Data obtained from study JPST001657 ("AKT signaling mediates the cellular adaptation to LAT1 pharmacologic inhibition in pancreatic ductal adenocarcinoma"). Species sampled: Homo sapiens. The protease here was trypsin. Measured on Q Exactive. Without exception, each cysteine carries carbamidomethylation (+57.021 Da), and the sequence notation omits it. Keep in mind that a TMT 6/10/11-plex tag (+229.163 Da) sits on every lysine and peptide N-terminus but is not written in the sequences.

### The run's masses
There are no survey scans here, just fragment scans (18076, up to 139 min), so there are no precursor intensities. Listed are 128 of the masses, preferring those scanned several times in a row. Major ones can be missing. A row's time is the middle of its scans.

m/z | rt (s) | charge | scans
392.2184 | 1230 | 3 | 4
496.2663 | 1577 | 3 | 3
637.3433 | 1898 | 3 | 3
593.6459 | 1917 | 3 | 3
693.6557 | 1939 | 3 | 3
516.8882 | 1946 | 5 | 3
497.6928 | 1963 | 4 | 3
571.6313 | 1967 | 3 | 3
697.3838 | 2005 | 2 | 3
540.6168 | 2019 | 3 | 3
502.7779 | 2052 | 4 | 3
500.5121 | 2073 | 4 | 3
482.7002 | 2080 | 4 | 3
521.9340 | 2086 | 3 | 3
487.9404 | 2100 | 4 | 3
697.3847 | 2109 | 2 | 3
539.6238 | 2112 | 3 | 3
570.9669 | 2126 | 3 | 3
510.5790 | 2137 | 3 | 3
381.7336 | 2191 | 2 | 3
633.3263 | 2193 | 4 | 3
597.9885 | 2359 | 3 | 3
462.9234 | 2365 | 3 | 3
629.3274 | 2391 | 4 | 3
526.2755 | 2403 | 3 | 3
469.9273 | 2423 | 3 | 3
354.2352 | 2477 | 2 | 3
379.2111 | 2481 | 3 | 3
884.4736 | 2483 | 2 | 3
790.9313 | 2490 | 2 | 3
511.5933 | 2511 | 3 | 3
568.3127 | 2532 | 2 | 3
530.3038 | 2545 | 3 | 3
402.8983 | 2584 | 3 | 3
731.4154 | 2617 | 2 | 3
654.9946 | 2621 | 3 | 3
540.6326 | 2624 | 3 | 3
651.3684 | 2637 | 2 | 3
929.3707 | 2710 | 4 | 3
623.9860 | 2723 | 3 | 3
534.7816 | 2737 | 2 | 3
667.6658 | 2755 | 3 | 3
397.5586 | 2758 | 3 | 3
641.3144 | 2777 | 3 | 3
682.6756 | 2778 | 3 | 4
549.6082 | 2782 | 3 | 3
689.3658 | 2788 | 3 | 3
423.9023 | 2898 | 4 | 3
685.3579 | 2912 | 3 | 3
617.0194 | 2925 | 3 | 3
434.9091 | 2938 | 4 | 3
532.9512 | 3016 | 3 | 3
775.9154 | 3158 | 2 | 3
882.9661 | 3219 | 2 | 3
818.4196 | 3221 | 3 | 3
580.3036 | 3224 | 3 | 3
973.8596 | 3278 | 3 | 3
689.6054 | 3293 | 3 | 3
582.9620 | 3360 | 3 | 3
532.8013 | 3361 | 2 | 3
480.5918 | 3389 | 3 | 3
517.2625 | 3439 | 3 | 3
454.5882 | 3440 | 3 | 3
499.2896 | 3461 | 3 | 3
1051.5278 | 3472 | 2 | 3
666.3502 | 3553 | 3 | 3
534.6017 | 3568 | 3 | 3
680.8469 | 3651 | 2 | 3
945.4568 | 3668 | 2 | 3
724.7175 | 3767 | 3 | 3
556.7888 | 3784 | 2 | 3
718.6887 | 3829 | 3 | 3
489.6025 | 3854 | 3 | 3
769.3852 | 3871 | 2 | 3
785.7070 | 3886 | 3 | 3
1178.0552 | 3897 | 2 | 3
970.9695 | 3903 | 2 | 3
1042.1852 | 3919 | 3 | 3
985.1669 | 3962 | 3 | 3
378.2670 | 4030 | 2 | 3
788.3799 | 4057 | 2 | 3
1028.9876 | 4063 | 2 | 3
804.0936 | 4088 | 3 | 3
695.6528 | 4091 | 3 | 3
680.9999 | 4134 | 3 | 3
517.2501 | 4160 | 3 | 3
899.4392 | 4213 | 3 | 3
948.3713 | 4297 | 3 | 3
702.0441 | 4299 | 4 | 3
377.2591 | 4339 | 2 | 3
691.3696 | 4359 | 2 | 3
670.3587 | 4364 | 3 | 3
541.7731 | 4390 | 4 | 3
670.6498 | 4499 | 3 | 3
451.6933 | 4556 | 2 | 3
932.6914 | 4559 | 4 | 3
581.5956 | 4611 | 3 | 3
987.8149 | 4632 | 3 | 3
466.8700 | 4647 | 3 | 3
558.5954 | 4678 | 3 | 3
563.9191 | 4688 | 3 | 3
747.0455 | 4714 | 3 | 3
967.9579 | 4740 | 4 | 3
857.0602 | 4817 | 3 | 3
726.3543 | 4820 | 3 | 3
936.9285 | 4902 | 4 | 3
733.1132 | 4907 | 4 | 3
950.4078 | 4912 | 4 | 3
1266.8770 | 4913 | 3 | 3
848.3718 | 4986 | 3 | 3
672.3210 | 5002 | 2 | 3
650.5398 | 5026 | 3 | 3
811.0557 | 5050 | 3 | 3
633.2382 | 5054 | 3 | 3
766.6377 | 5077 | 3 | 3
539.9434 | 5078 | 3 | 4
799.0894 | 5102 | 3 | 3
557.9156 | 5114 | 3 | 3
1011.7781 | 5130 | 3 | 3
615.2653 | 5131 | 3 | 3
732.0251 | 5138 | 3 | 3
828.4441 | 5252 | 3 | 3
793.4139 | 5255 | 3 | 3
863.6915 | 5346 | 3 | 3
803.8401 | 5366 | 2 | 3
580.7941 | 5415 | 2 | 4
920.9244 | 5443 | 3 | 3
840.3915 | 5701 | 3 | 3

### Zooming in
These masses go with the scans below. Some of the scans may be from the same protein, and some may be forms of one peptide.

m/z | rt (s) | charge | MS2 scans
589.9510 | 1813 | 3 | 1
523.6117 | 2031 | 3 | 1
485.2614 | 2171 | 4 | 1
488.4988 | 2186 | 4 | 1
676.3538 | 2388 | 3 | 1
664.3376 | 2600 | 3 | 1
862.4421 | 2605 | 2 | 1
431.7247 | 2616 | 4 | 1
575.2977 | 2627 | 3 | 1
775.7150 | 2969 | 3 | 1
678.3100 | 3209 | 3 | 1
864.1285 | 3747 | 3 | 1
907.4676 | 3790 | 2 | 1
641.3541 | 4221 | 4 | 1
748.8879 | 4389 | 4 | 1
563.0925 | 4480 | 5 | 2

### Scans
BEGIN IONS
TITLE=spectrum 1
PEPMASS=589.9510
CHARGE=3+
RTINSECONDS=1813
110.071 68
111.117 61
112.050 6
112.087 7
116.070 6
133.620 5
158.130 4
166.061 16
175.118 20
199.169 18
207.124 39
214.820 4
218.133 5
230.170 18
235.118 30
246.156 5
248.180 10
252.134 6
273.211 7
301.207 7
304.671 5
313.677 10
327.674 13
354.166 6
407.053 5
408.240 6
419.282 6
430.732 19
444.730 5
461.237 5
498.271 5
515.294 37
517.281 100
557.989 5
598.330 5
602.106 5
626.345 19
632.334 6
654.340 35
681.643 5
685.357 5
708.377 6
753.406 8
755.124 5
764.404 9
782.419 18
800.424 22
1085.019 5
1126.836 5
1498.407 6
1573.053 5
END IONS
Possible sequences:
  ATDHPHPST(+79.97)PATAR | 0.90
  ATDHPHPS(+79.97)TPATAR | 0.05
Source protein: Citron Rho-interacting kinase (CIT, O14578)
Assignments (best match):
ion	m/z
immonium H	110.071
immonium R-NH3	112.087
y1+	175.118
internal HP-CO	207.124
intact tag	230.170
internal HP	235.118
y2+	246.156
a1+	273.211
b1+	301.207
b4++	327.674
b6++	444.730
y5-NH3+	498.271
y5+	515.294
b3+	517.281
y6-H3PO4+	598.330
a4+	626.345
b4+	654.340
y7-H3PO4+	685.357
y8-H3PO4+	782.419

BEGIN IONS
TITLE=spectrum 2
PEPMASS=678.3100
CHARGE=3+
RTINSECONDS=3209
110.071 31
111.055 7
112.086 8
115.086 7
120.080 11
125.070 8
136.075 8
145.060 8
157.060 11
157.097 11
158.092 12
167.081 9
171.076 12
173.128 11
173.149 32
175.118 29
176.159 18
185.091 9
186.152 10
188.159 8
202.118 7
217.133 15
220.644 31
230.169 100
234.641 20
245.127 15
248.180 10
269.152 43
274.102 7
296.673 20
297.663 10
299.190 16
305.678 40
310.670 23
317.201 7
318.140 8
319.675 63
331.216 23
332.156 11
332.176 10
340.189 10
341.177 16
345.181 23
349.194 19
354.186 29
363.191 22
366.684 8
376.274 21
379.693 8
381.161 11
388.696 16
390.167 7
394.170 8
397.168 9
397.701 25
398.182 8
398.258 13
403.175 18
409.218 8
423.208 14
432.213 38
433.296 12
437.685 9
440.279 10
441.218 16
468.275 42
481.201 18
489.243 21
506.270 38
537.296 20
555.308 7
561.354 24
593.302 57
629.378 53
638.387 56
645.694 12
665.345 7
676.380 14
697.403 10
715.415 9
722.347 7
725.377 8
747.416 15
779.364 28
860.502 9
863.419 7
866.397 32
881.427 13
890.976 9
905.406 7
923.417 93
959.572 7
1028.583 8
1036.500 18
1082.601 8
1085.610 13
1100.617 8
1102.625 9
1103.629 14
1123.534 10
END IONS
Possible sequences:
  THS(+79.97)TSSSLGSGESPFSR | 0.65
  THST(+79.97)SSSLGSGESPFSR | 0.30
Source protein: Protein NDRG3 (NDRG3, Q9UGV2)
Assignments (best match):
ion	m/z
immonium H	110.071
immonium R-NH3	112.086
immonium F	120.080
y1-NH3+	158.092
y1+	175.118
intact tag	230.169
b2++	234.641
y2-NH3+	245.127
b3-H3PO4++	269.152
internal SGE	274.102
b3++	318.140
b4-H3PO4++	319.675
b1+	331.216
b5-H3PO4++	363.191
b5-H2O++	403.175
y3+	409.218
a2+	440.279
b2+	468.275
y4-NH3+	489.243
y4+	506.270
b3-H3PO4+	537.296
y5+	593.302
y6+	722.347
b5-H3PO4+	725.377
y7+	779.364
y8+	866.397
y9-H2O+	905.406
y9+	923.417
y10+	1036.500
y11+	1123.534

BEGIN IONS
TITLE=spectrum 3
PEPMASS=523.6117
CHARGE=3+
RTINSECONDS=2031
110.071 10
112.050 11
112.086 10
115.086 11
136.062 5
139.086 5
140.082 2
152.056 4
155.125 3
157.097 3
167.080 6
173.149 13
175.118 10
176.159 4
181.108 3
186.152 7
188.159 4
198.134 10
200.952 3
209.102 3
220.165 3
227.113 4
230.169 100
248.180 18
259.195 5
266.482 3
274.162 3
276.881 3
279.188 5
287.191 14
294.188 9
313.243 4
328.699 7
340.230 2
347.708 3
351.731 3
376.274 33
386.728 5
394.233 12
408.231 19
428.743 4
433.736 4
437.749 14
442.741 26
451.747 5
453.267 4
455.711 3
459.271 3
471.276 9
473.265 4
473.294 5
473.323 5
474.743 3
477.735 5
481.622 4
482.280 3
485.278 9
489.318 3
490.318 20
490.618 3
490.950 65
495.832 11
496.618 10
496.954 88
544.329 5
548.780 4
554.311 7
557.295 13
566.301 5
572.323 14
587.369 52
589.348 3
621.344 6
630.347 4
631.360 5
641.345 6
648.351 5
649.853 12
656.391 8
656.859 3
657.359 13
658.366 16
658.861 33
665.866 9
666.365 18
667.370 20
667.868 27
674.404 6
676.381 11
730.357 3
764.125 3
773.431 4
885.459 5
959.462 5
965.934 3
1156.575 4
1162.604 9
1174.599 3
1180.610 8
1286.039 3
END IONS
Possible sequences:
  GPSTSRS(+79.97)PNK | 0.95
Source protein: a variant or close relative of Citron Rho-interacting kinase (CIT, O14578)
Assignments:
ion	m/z
immonium R-NH3	112.086
intact tag	230.169
a1+	259.195
b1+	287.191
y3++	294.188
y4-H3PO4++	328.699
y1+	376.274
b6++	408.231
b7-H3PO4++	442.741
b3-H2O+	453.267
b3+	471.276
y2-NH3+	473.294
y2+	490.318
p-H3PO4+++	490.950
a4+	544.329
b4-H2O+	554.311
b4+	572.323
y3+	587.369
b5-H2O+	641.345
y4-H3PO4+	656.391

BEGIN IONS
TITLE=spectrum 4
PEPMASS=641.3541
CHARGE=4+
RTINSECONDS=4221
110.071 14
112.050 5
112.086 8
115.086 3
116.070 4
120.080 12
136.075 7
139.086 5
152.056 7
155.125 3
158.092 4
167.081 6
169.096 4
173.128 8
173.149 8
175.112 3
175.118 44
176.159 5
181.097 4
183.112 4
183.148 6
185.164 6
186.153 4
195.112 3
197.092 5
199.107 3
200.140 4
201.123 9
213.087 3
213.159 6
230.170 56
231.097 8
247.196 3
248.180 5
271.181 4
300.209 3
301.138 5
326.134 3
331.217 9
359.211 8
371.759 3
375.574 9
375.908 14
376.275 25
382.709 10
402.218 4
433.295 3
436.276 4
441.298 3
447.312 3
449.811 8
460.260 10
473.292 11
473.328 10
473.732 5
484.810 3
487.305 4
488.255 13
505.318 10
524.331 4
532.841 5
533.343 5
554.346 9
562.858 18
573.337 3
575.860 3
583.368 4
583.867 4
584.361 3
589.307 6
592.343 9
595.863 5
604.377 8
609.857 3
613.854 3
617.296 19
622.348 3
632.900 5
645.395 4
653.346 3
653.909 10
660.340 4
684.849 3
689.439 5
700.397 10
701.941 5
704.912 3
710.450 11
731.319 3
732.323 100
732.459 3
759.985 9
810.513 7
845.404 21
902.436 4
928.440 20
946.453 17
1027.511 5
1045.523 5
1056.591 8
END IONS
Possible sequences:
  EEEDITVLVT(+79.97)PEKPLRR | 0.99
Source protein: Isoform A of Proline/serine-rich coiled-coil protein 1 (PSRC1, Q6PGN9-2) (or a close relative)
Assignments:
ion	m/z
immonium R-NH3	112.086
y1-NH3+	158.092
internal TV-CO	173.128
y1+	175.118
internal TV-H2O	183.112
internal VL-CO	185.164
internal TV	201.123
internal VL	213.159
intact tag	230.170
y4++	271.181
y5+++	300.209
y2+	331.217
b1+	359.211
y7+++	375.574
y5-NH3++	441.298
y5++	449.811
a2+	460.260
internal EK	487.305
b2+	488.255
y4-NH3+	524.331
y7-NH3++	554.346
y7++	562.858
y12+++	573.337
internal PEK	584.361
a3+	589.307
y8-H3PO4++	604.377
b3+	617.296
y9-H3PO4++	653.909
y10-H3PO4++	710.450
b4+	732.323
y11-H3PO4++	759.985
y12-H3PO4++	810.513
b5+	845.404
b6-H2O+	928.440
b6+	946.453
b7-H2O+	1027.511
b7+	1045.523

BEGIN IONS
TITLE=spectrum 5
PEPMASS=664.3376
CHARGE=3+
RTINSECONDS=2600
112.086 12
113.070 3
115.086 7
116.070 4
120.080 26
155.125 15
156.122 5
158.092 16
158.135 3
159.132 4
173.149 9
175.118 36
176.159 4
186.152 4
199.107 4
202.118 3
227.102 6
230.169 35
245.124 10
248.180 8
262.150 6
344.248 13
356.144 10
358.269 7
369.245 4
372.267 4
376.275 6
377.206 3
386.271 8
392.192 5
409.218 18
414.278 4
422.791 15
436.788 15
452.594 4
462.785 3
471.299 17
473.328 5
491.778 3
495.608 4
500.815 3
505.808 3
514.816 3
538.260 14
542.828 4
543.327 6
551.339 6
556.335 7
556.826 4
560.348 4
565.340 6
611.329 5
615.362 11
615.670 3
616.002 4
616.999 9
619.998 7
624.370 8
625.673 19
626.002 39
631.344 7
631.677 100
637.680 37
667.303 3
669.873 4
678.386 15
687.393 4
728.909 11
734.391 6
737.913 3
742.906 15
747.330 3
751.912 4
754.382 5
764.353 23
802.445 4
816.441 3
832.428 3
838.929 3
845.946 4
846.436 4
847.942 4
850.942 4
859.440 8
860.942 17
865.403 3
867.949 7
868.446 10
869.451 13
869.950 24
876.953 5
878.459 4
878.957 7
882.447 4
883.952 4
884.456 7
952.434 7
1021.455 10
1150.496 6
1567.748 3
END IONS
Possible sequences:
  RKES(+79.97)STPEEFSR | 0.99
Source protein: Citron Rho-interacting kinase (CIT, O14578)
Assignments:
ion	m/z
immonium R-NH3	112.086
immonium F	120.080
y1-NH3+	158.092
y1+	175.118
internal TP	199.107
internal PE	227.102
intact tag	230.169
y2-NH3+	245.124
y2+	262.150
internal PEE	356.144
b2++	372.267
b1+	386.271
y3-NH3+	392.192
y3+	409.218
b3++	436.788
b4-H3PO4++	471.299
b5-H3PO4++	514.816
y4+	538.260
b6-H3PO4++	565.340
p-H3PO4+++	631.677
y5+	667.303
b8-H3PO4++	678.386
b9-H3PO4++	742.906
y6-NH3+	747.330
y11-H3PO4++	754.382
y6+	764.353
b10-H3PO4++	816.441
y7+	865.403
y8+	952.434
y9-H3PO4+	1021.455
y10-H3PO4+	1150.496

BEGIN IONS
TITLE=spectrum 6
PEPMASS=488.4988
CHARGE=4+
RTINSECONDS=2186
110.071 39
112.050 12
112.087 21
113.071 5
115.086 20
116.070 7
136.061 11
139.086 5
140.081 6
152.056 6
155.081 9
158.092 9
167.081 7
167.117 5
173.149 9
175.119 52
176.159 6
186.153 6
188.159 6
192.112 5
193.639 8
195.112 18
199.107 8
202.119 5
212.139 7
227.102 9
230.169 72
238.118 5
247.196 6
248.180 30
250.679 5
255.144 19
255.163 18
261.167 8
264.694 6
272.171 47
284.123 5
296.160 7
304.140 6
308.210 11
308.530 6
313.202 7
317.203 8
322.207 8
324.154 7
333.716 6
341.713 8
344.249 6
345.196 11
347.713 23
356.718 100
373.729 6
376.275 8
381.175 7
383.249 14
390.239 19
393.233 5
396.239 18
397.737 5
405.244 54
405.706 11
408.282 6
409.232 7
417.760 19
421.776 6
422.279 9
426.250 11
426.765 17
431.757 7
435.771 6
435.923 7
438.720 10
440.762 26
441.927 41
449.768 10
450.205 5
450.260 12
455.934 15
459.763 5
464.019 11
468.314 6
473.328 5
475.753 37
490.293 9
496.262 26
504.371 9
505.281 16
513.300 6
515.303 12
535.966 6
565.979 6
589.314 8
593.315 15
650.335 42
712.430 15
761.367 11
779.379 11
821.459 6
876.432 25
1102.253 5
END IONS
Possible sequences:
  RVASS(+79.97)PAPPEGPSHPR | 0.75
  RVAS(+79.97)SPAPPEGPSHPR | 0.25
Source protein: Citron Rho-interacting kinase (CIT, O14578)
Assignments (best match):
ion	m/z
immonium H	110.071
immonium R-NH3	112.087
y1-NH3+	158.092
y1+	175.119
b1++	193.639
intact tag	230.169
y2-NH3+	255.144
y2+	272.171
internal PEG	284.123
b4-H2O++	313.202
b4++	322.207
internal PPE	324.154
b5-H3PO4++	356.718
internal PPEG	381.175
b6-H3PO4++	405.244
b5++	405.706
y3+	409.232
y8++	438.720
b7-H3PO4++	440.762
b2-NH3+	468.314
y4+	496.262
y5+	593.315
y6+	650.335
b5-H3PO4+	712.430
y7-H2O+	761.367
y7+	779.379
y8+	876.432

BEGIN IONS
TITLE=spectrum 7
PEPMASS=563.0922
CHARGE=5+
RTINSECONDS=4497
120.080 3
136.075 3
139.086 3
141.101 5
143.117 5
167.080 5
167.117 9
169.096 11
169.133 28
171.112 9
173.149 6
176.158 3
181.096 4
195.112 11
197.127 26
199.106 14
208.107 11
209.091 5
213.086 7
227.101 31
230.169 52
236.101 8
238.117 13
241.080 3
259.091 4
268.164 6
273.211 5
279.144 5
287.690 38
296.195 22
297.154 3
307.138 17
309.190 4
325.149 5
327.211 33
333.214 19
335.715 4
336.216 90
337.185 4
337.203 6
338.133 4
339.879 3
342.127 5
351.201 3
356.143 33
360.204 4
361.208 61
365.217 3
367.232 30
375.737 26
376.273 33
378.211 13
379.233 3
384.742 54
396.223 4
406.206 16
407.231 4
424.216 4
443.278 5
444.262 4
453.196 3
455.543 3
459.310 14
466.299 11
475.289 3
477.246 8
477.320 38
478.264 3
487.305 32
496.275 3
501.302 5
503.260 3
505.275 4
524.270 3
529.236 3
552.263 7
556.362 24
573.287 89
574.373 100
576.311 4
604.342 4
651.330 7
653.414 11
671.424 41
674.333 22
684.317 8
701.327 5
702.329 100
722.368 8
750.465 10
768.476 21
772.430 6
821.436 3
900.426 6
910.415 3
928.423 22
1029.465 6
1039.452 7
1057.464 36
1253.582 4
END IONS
Possible sequences:
  MPDEPEEPVVAVSS(+79.97)PAVPPPTK | 0.70
  MPDEPEEPVVAVS(+79.97)SPAVPPPTK | 0.25
Source protein: Bromodomain-containing protein 4 (BRD4, O60885)
Assignments (best match):
ion	m/z
internal PA-CO	141.101
internal VA-CO	143.117
internal PP-CO	167.117
internal PA	169.096
internal PV-CO	169.133
internal VA	171.112
internal PT-H2O	181.096
internal PP	195.112
internal PV	197.127
internal PT	199.106
internal EP-H2O	209.091
internal PD	213.086
internal EP	227.101
intact tag	230.169
internal EE-H2O	241.080
internal EE	259.091
internal PAV	268.164
y3++	287.690
internal PVV	296.195
y4-H2O++	327.211
a1+	333.214
y4++	336.216
internal EPE-H2O	338.133
internal PDE	342.127
internal EPE	356.143
b1+	361.208
internal PAVP	365.217
internal PVVA	367.232
y5-H2O++	375.737
y1+	376.273
y5++	384.742
internal PEEP	453.196
y2-H2O+	459.310
internal PVVAV	466.299
y2+	477.320
internal PEEPV	552.263
y3-H2O+	556.362
b3+	573.287
y3+	574.373
internal PEEPVV	651.330
y4-H2O+	653.414
y4+	671.424
a4+	674.333
b4-H2O+	684.317
b4+	702.329
y5-H2O+	750.465
y5+	768.476
a6+	900.426
b6-H2O+	910.415
b6+	928.423
a7+	1029.465
b7-H2O+	1039.452
b7+	1057.464
b9+	1253.582

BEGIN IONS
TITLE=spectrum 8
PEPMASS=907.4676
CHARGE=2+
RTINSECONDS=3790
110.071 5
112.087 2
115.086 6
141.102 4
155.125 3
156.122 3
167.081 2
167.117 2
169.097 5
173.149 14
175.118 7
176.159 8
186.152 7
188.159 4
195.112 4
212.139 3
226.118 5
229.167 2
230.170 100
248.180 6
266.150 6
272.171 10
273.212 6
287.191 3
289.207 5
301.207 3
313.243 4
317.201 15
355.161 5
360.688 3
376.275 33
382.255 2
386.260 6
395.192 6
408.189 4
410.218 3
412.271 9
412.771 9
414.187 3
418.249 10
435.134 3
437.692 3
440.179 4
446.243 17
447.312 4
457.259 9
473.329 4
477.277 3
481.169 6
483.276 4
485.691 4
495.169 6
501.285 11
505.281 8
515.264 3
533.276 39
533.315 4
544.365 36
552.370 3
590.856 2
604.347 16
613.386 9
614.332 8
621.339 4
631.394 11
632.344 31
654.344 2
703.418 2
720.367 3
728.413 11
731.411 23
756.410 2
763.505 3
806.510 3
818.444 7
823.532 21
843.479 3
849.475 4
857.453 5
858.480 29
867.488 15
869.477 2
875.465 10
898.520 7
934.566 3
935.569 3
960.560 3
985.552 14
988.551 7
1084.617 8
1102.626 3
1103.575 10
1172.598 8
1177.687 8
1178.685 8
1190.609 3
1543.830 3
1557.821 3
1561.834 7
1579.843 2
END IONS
Possible sequences:
  SESVVSGLDS(+79.97)PAK | 0.99
Source protein: Citron Rho-interacting kinase (CIT, O14578)
Assignments:
ion	m/z
internal PA-CO	141.102
internal PA	169.097
intact tag	230.170
a1+	289.207
b1+	317.201
y1+	376.275
a2+	418.249
b2+	446.243
y2+	447.312
a3+	505.281
b3-H2O+	515.264
b3+	533.276
y3+	544.365
a4+	604.347
y4-H3PO4+	613.386
b4-H2O+	614.332
b4+	632.344
a5+	703.418
y5-H3PO4+	728.413
b5+	731.411
b6+	818.444
b7-H2O+	857.453
p-H3PO4++	858.480
b7+	875.465
y7-H3PO4+	898.520
a8+	960.560
y8-H3PO4+	985.552
b8+	988.551
y9-H3PO4+	1084.617
b9+	1103.575
b10-H3PO4+	1172.598

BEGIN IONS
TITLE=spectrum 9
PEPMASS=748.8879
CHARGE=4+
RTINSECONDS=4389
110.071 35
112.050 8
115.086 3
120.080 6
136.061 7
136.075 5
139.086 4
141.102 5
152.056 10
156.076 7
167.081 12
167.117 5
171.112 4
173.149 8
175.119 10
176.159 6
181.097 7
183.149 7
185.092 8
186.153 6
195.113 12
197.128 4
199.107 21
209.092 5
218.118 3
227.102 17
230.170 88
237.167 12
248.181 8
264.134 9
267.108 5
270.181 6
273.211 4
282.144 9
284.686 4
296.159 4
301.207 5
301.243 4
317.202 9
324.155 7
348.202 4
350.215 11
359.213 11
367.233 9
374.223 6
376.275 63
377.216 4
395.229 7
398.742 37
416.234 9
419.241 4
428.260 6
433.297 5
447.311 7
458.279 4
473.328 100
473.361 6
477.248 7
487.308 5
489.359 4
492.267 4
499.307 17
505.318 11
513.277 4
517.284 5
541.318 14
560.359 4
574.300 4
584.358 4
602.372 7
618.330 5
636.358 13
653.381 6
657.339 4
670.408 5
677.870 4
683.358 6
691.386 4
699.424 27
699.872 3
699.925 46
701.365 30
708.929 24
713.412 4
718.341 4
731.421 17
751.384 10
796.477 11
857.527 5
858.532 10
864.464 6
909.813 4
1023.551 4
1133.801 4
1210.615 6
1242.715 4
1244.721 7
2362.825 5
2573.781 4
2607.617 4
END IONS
Possible sequences:
  ADTTT(+79.97)PTTIDPIHEPPSLPPEPK | 0.75
  other | 0.25
Source protein: Bromodomain-containing protein 4 (BRD4, O60885), if the peptide is right
Assignments:
ion	m/z
immonium H	110.071
intact tag	230.170
y2++	237.167
internal PPS-H2O	264.134
a1+	273.211
internal PPS	282.144
b1+	301.207
internal EPP	324.155
internal PIH	348.202
y4++	350.215
y1+	376.275
internal PPSL	395.229
y5++	398.742
b2+	416.234
y2+	473.328
internal PIHE	477.248
b3+	517.284
internal PIHEP	574.300
y3-H2O+	584.358
y3+	602.372
b4+	618.330
y4+	699.424
b5-H3PO4+	701.365
y5+	796.477

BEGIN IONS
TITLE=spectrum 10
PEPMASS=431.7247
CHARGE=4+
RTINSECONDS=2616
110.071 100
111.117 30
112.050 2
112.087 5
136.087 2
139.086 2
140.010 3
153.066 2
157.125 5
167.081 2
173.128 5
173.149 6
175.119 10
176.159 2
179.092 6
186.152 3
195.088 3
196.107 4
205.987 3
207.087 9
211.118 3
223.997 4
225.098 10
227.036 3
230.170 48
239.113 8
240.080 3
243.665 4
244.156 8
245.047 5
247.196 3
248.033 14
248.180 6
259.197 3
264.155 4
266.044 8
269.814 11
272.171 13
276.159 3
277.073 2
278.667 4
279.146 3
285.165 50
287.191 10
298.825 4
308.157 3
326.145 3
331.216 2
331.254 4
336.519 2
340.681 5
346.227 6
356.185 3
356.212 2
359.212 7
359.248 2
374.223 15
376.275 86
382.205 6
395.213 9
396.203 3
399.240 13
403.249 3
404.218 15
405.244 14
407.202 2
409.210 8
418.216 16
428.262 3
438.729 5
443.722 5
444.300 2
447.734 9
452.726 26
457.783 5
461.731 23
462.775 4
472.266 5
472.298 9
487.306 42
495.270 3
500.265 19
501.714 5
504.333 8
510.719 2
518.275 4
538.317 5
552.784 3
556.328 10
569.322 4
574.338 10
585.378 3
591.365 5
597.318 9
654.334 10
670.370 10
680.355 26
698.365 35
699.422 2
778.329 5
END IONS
Possible sequences:
  GSGS(+79.97)PTHSLSQK | 0.95
Source protein: Protein PIMREG (PIMREG, Q9BSJ6)
Assignments:
ion	m/z
immonium H	110.071
internal HS-H2O	207.087
internal TH-CO	211.118
internal HS	225.098
intact tag	230.170
internal TH	239.113
y2-NH3++	244.156
a1+	259.197
b1+	287.191
internal THS	326.145
a2+	346.227
b2-H2O+	356.212
y1-NH3+	359.248
b2+	374.223
y1+	376.275
a3+	403.249
b7-H3PO4++	418.216
b8-H3PO4++	461.731
y2-NH3+	487.306
b4-H3PO4+	500.265
b8-H2O++	501.714
y2+	504.333
b8++	510.719
b9-H3PO4++	518.275
y3-NH3+	574.338
y3+	591.365
b5-H3PO4+	597.318
b6-H3PO4+	698.365
b6-H2O+	778.329

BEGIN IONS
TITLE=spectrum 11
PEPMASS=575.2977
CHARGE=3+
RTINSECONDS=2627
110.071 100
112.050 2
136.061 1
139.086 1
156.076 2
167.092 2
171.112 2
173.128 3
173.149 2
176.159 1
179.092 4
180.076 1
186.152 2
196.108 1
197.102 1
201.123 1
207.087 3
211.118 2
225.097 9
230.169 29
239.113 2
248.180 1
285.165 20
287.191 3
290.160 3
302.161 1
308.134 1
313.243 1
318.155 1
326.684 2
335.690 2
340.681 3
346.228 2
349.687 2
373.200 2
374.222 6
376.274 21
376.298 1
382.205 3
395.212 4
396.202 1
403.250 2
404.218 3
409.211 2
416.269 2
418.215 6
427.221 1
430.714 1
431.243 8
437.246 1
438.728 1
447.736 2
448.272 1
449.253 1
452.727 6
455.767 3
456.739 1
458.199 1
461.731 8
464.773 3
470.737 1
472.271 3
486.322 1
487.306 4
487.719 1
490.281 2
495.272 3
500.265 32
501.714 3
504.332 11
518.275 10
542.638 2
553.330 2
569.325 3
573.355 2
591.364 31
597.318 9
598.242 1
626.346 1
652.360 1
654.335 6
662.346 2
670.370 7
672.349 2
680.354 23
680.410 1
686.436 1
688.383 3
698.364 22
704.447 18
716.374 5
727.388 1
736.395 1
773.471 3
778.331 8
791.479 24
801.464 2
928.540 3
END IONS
Same neutral mass as scan 10, at another charge and at about the same time. The peaks in common include that scan's b1+, b2+, y1+, y2+ and y3+.
Possible sequences:
  GSGS(+79.97)PTHSLSQK | 0.99
Source protein: Protein PIMREG (PIMREG, Q9BSJ6)
Assignments:
ion	m/z
immonium H	110.071
internal SL-CO	173.128
internal HS-CO	197.102
internal SL	201.123
internal HS-H2O	207.087
internal TH-CO	211.118
internal HS	225.097
intact tag	230.169
internal TH	239.113
b1+	287.191
a2+	346.228
b2+	374.222
y1+	376.274
a3+	403.250
b7-H3PO4++	418.215
b3+	431.243
y6-H2O++	455.767
b7-H2O++	458.199
b8-H3PO4++	461.731
y6++	464.773
y2-H2O+	486.322
y2-NH3+	487.306
b4-H3PO4+	500.265
b8-H2O++	501.714
y2+	504.332
b9-H3PO4++	518.275
p-H3PO4+++	542.638
y3-H2O+	573.355
y3+	591.364
b5-H3PO4+	597.318
b4+	598.242
y4-H2O+	686.436
b6-H3PO4+	698.364
y4+	704.447
y5-H2O+	773.471
b6-H2O+	778.331
y5+	791.479
y6+	928.540

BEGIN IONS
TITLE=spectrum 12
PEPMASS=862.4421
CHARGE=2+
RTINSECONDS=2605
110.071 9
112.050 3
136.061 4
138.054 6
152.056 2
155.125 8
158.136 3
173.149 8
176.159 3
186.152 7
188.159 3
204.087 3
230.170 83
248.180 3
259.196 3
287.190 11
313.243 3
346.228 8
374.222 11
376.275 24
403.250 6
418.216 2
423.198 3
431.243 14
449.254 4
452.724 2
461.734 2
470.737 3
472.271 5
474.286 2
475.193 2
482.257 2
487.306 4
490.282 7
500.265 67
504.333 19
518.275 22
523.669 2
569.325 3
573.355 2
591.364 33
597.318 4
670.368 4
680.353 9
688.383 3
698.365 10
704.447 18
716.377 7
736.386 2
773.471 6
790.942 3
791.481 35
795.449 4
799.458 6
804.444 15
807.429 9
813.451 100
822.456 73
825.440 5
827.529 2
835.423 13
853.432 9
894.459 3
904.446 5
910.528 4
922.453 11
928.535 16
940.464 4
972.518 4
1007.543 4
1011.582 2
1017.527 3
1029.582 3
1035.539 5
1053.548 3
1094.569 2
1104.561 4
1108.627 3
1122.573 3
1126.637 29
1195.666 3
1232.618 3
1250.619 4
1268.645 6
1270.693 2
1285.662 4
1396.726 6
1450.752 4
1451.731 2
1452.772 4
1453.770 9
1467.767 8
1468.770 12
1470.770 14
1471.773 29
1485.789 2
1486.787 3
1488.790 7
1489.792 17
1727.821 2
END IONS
The same neutral mass as scan 10, in a different charge state and at about the same time. Recurring here: that scan's b1+, b2+, y1+, y2+ and y3+.
Possible sequences:
  GSGS(+79.97)PTHSLSQK | 0.98
Source protein: Protein PIMREG (PIMREG, Q9BSJ6)
Assignments:
ion	m/z
immonium H	110.071
intact tag	230.170
a1+	259.196
b1+	287.190
a2+	346.228
b2+	374.222
y1+	376.275
a3+	403.250
b7-H3PO4++	418.216
internal PTHS	423.198
b3+	431.243
b8-H3PO4++	461.734
y2-NH3+	487.306
b4-H3PO4+	500.265
y2+	504.333
b9-H3PO4++	518.275
y3-H2O+	573.355
y3+	591.364
b5-H3PO4+	597.318
b6-H3PO4+	698.365
y4+	704.447
y5-H2O+	773.471
y5+	791.481
p-H3PO4++	813.451
b7-H3PO4+	835.423
p-H2O++	853.432
y6-H2O+	910.528
b8-H3PO4+	922.453
y6+	928.535
y7-H2O+	1011.582
y7+	1029.582
b9-H3PO4+	1035.539
y8-H2O+	1108.627
b10-H3PO4+	1122.573
y8+	1126.637
y9-H3PO4+	1195.666
b11-H3PO4+	1250.619

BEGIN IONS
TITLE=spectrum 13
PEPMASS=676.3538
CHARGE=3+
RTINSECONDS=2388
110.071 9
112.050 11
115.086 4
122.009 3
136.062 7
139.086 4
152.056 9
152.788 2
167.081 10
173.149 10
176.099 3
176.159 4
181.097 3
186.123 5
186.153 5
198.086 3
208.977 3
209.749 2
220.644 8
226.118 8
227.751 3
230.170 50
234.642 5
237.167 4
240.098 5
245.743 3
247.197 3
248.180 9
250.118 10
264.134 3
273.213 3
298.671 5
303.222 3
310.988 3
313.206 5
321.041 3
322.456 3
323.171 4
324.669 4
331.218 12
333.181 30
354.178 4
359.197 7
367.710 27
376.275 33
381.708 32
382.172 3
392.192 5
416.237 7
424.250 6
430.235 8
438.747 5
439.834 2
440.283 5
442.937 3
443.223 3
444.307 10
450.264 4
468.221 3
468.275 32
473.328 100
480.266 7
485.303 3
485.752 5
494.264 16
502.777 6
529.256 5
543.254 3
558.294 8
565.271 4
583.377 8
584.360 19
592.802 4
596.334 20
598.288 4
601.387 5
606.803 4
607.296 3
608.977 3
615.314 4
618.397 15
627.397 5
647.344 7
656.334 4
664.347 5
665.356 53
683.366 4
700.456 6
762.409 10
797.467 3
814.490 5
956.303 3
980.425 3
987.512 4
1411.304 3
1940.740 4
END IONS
Possible sequences:
  THQS(+79.97)PPQQNVQPK | 0.99
Source protein: Bromodomain-containing protein 4 (BRD4, O60885)
Assignments:
ion	m/z
immonium H	110.071
internal PQ	226.118
intact tag	230.170
b2++	234.642
y2++	237.167
b3++	298.671
a1+	303.222
internal PPQ	323.171
b1+	331.218
b4-H3PO4++	333.181
internal PQQ	354.178
y1+	376.275
b5-H3PO4++	381.708
b4++	382.172
b6-H3PO4++	430.235
a2+	440.283
b2-H2O+	450.264
internal PQQN	468.221
b2+	468.275
y2+	473.328
b7-H3PO4++	494.264
b7++	543.254
b8-H3PO4++	558.294
internal PPQQN	565.271
y3-H2O+	583.377
y3-NH3+	584.360
b3+	596.334
y3+	601.387
b9-H3PO4++	615.314
b4-H3PO4+	665.356
y4+	700.456
b5-H3PO4+	762.409
y5-NH3+	797.467
b7-H3PO4+	987.512

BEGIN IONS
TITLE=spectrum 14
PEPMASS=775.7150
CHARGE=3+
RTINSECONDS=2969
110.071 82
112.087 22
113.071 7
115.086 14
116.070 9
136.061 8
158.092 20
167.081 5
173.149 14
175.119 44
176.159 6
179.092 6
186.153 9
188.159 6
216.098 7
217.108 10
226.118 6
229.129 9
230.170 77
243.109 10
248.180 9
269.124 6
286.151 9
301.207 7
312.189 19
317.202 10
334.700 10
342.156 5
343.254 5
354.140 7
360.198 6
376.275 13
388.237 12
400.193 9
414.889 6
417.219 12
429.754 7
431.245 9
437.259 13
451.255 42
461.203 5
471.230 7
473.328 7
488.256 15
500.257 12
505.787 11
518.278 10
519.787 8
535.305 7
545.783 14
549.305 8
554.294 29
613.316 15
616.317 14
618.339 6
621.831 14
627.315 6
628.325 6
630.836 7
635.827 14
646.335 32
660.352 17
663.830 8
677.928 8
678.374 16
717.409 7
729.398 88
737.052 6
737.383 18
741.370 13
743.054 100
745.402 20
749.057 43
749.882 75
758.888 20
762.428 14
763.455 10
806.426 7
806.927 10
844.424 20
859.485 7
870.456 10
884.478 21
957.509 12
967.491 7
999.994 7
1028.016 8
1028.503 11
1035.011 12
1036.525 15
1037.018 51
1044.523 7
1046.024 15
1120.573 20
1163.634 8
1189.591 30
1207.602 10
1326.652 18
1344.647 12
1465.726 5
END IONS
Possible sequences:
  SNSQVRHS(+79.97)YIDLQAGGGAR | 0.99
Source protein: Protein FAM171A2 (FAM171A2, A8MVW0)
Assignments:
ion	m/z
immonium H	110.071
immonium R-NH3	112.087
y1-NH3+	158.092
y1+	175.119
internal SQ	216.098
y2-NH3+	229.129
intact tag	230.170
internal AGGG	243.109
y3-NH3+	286.151
b1+	317.202
y4+	360.198
y5-NH3+	400.193
y5+	417.219
b2+	431.245
b6++	451.255
y6-NH3+	471.230
y6+	488.256
b3+	518.278
b7++	519.787
b8-H3PO4++	554.294
y7+	616.317
a4+	618.339
b4-H2O+	628.325
b9-H3PO4++	635.827
b4+	646.335
y13-H3PO4++	663.830
a5+	717.409
y8+	729.398
p-H3PO4+++	743.054
b5+	745.402
b11-H3PO4++	749.882
b12-H3PO4++	806.426
b12-H3PO4++ 13C	806.927
y9+	844.424
b13-H3PO4++	870.456
b6-NH3+	884.478
y10+	957.509
y11+	1120.573
y12-H3PO4+	1189.591
y13-H3PO4+	1326.652

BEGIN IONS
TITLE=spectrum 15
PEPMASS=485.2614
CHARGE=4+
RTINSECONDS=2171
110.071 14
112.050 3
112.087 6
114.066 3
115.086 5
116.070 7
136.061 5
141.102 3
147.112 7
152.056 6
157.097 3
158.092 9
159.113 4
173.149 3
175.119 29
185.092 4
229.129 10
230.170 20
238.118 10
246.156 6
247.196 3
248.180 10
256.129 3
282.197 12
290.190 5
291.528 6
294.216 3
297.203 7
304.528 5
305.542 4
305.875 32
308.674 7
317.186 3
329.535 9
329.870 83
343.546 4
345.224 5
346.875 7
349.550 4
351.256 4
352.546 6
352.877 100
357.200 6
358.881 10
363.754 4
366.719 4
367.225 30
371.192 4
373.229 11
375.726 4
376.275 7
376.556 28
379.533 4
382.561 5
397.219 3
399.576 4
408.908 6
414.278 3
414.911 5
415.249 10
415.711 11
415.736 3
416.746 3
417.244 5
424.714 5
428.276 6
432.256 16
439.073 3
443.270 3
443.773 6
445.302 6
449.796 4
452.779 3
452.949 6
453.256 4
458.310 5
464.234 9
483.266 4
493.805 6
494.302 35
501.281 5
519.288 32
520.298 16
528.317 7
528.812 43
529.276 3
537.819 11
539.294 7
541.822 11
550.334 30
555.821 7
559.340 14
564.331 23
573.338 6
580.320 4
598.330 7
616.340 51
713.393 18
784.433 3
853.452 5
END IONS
Possible sequences:
  KREDS(+79.97)APPSSVAR | 0.99
Source protein: GTP-binding protein 4 (GTPBP4, Q9BZE4)
Assignments:
ion	m/z
immonium R-NH3	112.087
y1-NH3+	158.092
y1+	175.119
y2-NH3+	229.129
intact tag	230.170
y2+	246.156
b3+++	291.528
b1++	294.216
y6++	308.674
b4+++	329.870
y3+	345.224
y7++	357.200
b2-NH3++	363.754
internal PSSV	371.192
b3-NH3++	428.276
y4+	432.256
b4++	494.302
y5-H2O+	501.281
y5+	519.288
b5-H3PO4++	528.812
b6-H3PO4++	564.331
y6-H2O+	598.330
y6+	616.340
y7+	713.393
y8+	784.433
y9-H3PO4+	853.452

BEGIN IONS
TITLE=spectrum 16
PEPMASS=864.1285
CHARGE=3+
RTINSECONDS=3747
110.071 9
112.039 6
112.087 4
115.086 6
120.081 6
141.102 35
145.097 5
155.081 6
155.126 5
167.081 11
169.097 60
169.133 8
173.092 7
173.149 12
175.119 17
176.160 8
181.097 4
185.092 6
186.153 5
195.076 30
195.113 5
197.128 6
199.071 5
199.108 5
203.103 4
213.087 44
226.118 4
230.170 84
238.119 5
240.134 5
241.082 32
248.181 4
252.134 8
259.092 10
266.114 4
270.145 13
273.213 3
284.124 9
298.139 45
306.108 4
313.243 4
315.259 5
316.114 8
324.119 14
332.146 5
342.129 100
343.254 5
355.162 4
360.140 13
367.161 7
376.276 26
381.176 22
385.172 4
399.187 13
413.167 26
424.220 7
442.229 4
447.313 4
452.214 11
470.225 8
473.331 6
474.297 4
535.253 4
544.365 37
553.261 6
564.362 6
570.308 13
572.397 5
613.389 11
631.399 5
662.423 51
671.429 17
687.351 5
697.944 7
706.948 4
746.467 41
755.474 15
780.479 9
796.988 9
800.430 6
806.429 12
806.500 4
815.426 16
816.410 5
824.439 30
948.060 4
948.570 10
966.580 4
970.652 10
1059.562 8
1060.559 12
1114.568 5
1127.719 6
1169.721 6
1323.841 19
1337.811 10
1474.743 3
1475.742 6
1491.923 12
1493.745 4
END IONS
Possible sequences: no peptide assigned

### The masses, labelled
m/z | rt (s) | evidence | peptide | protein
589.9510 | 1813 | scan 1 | ATDHPHPST(+79.97)PATAR (site uncertain) | CIT
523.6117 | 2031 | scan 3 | GPSTSRS(+79.97)PNK | a variant or close relative of CIT
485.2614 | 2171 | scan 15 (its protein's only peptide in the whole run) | KREDS(+79.97)APPSSVAR | GTPBP4 (rests on one peptide)
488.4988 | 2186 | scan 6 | RVASS(+79.97)PAPPEGPSHPR (site uncertain) | CIT
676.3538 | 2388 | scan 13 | THQS(+79.97)PPQQNVQPK | BRD4
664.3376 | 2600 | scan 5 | RKES(+79.97)STPEEFSR | CIT
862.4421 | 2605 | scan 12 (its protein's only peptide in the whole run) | GSGS(+79.97)PTHSLSQK | PIMREG (rests on one peptide)
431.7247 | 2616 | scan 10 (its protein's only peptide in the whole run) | GSGS(+79.97)PTHSLSQK | PIMREG (rests on one peptide)
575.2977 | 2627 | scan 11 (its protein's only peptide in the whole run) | GSGS(+79.97)PTHSLSQK | PIMREG (rests on one peptide)
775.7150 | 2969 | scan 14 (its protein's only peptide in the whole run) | SNSQVRHS(+79.97)YIDLQAGGGAR | FAM171A2 (rests on one peptide)
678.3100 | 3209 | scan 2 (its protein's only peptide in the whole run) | THS(+79.97)TSSSLGSGESPFSR (site uncertain) | NDRG3 (rests on one peptide)
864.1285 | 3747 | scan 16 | unknown | -
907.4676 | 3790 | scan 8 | SESVVSGLDS(+79.97)PAK | CIT
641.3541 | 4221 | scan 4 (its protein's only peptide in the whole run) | EEEDITVLVT(+79.97)PEKPLRR | PSRC1 (or a close relative) (rests on one peptide)
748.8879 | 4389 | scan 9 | ADTTT(+79.97)PTTIDPIHEPPSLPPEPK (uncertain) | BRD4, if the peptide is right
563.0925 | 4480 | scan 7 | MPDEPEEPVVAVSS(+79.97)PAVPPPTK (site uncertain) | BRD4

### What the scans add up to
- Scans 1, 3, 5, 6 and 8: 5 peptides of Citron Rho-interacting kinase (CIT, O14578) or of its close relatives.
- Scans 7 and 13: 2 peptides of Bromodomain-containing protein 4 (BRD4, O60885). These scans cover residues 457-478 and 1080-1092 of its 1362 residues. Scan 9 may belong here too.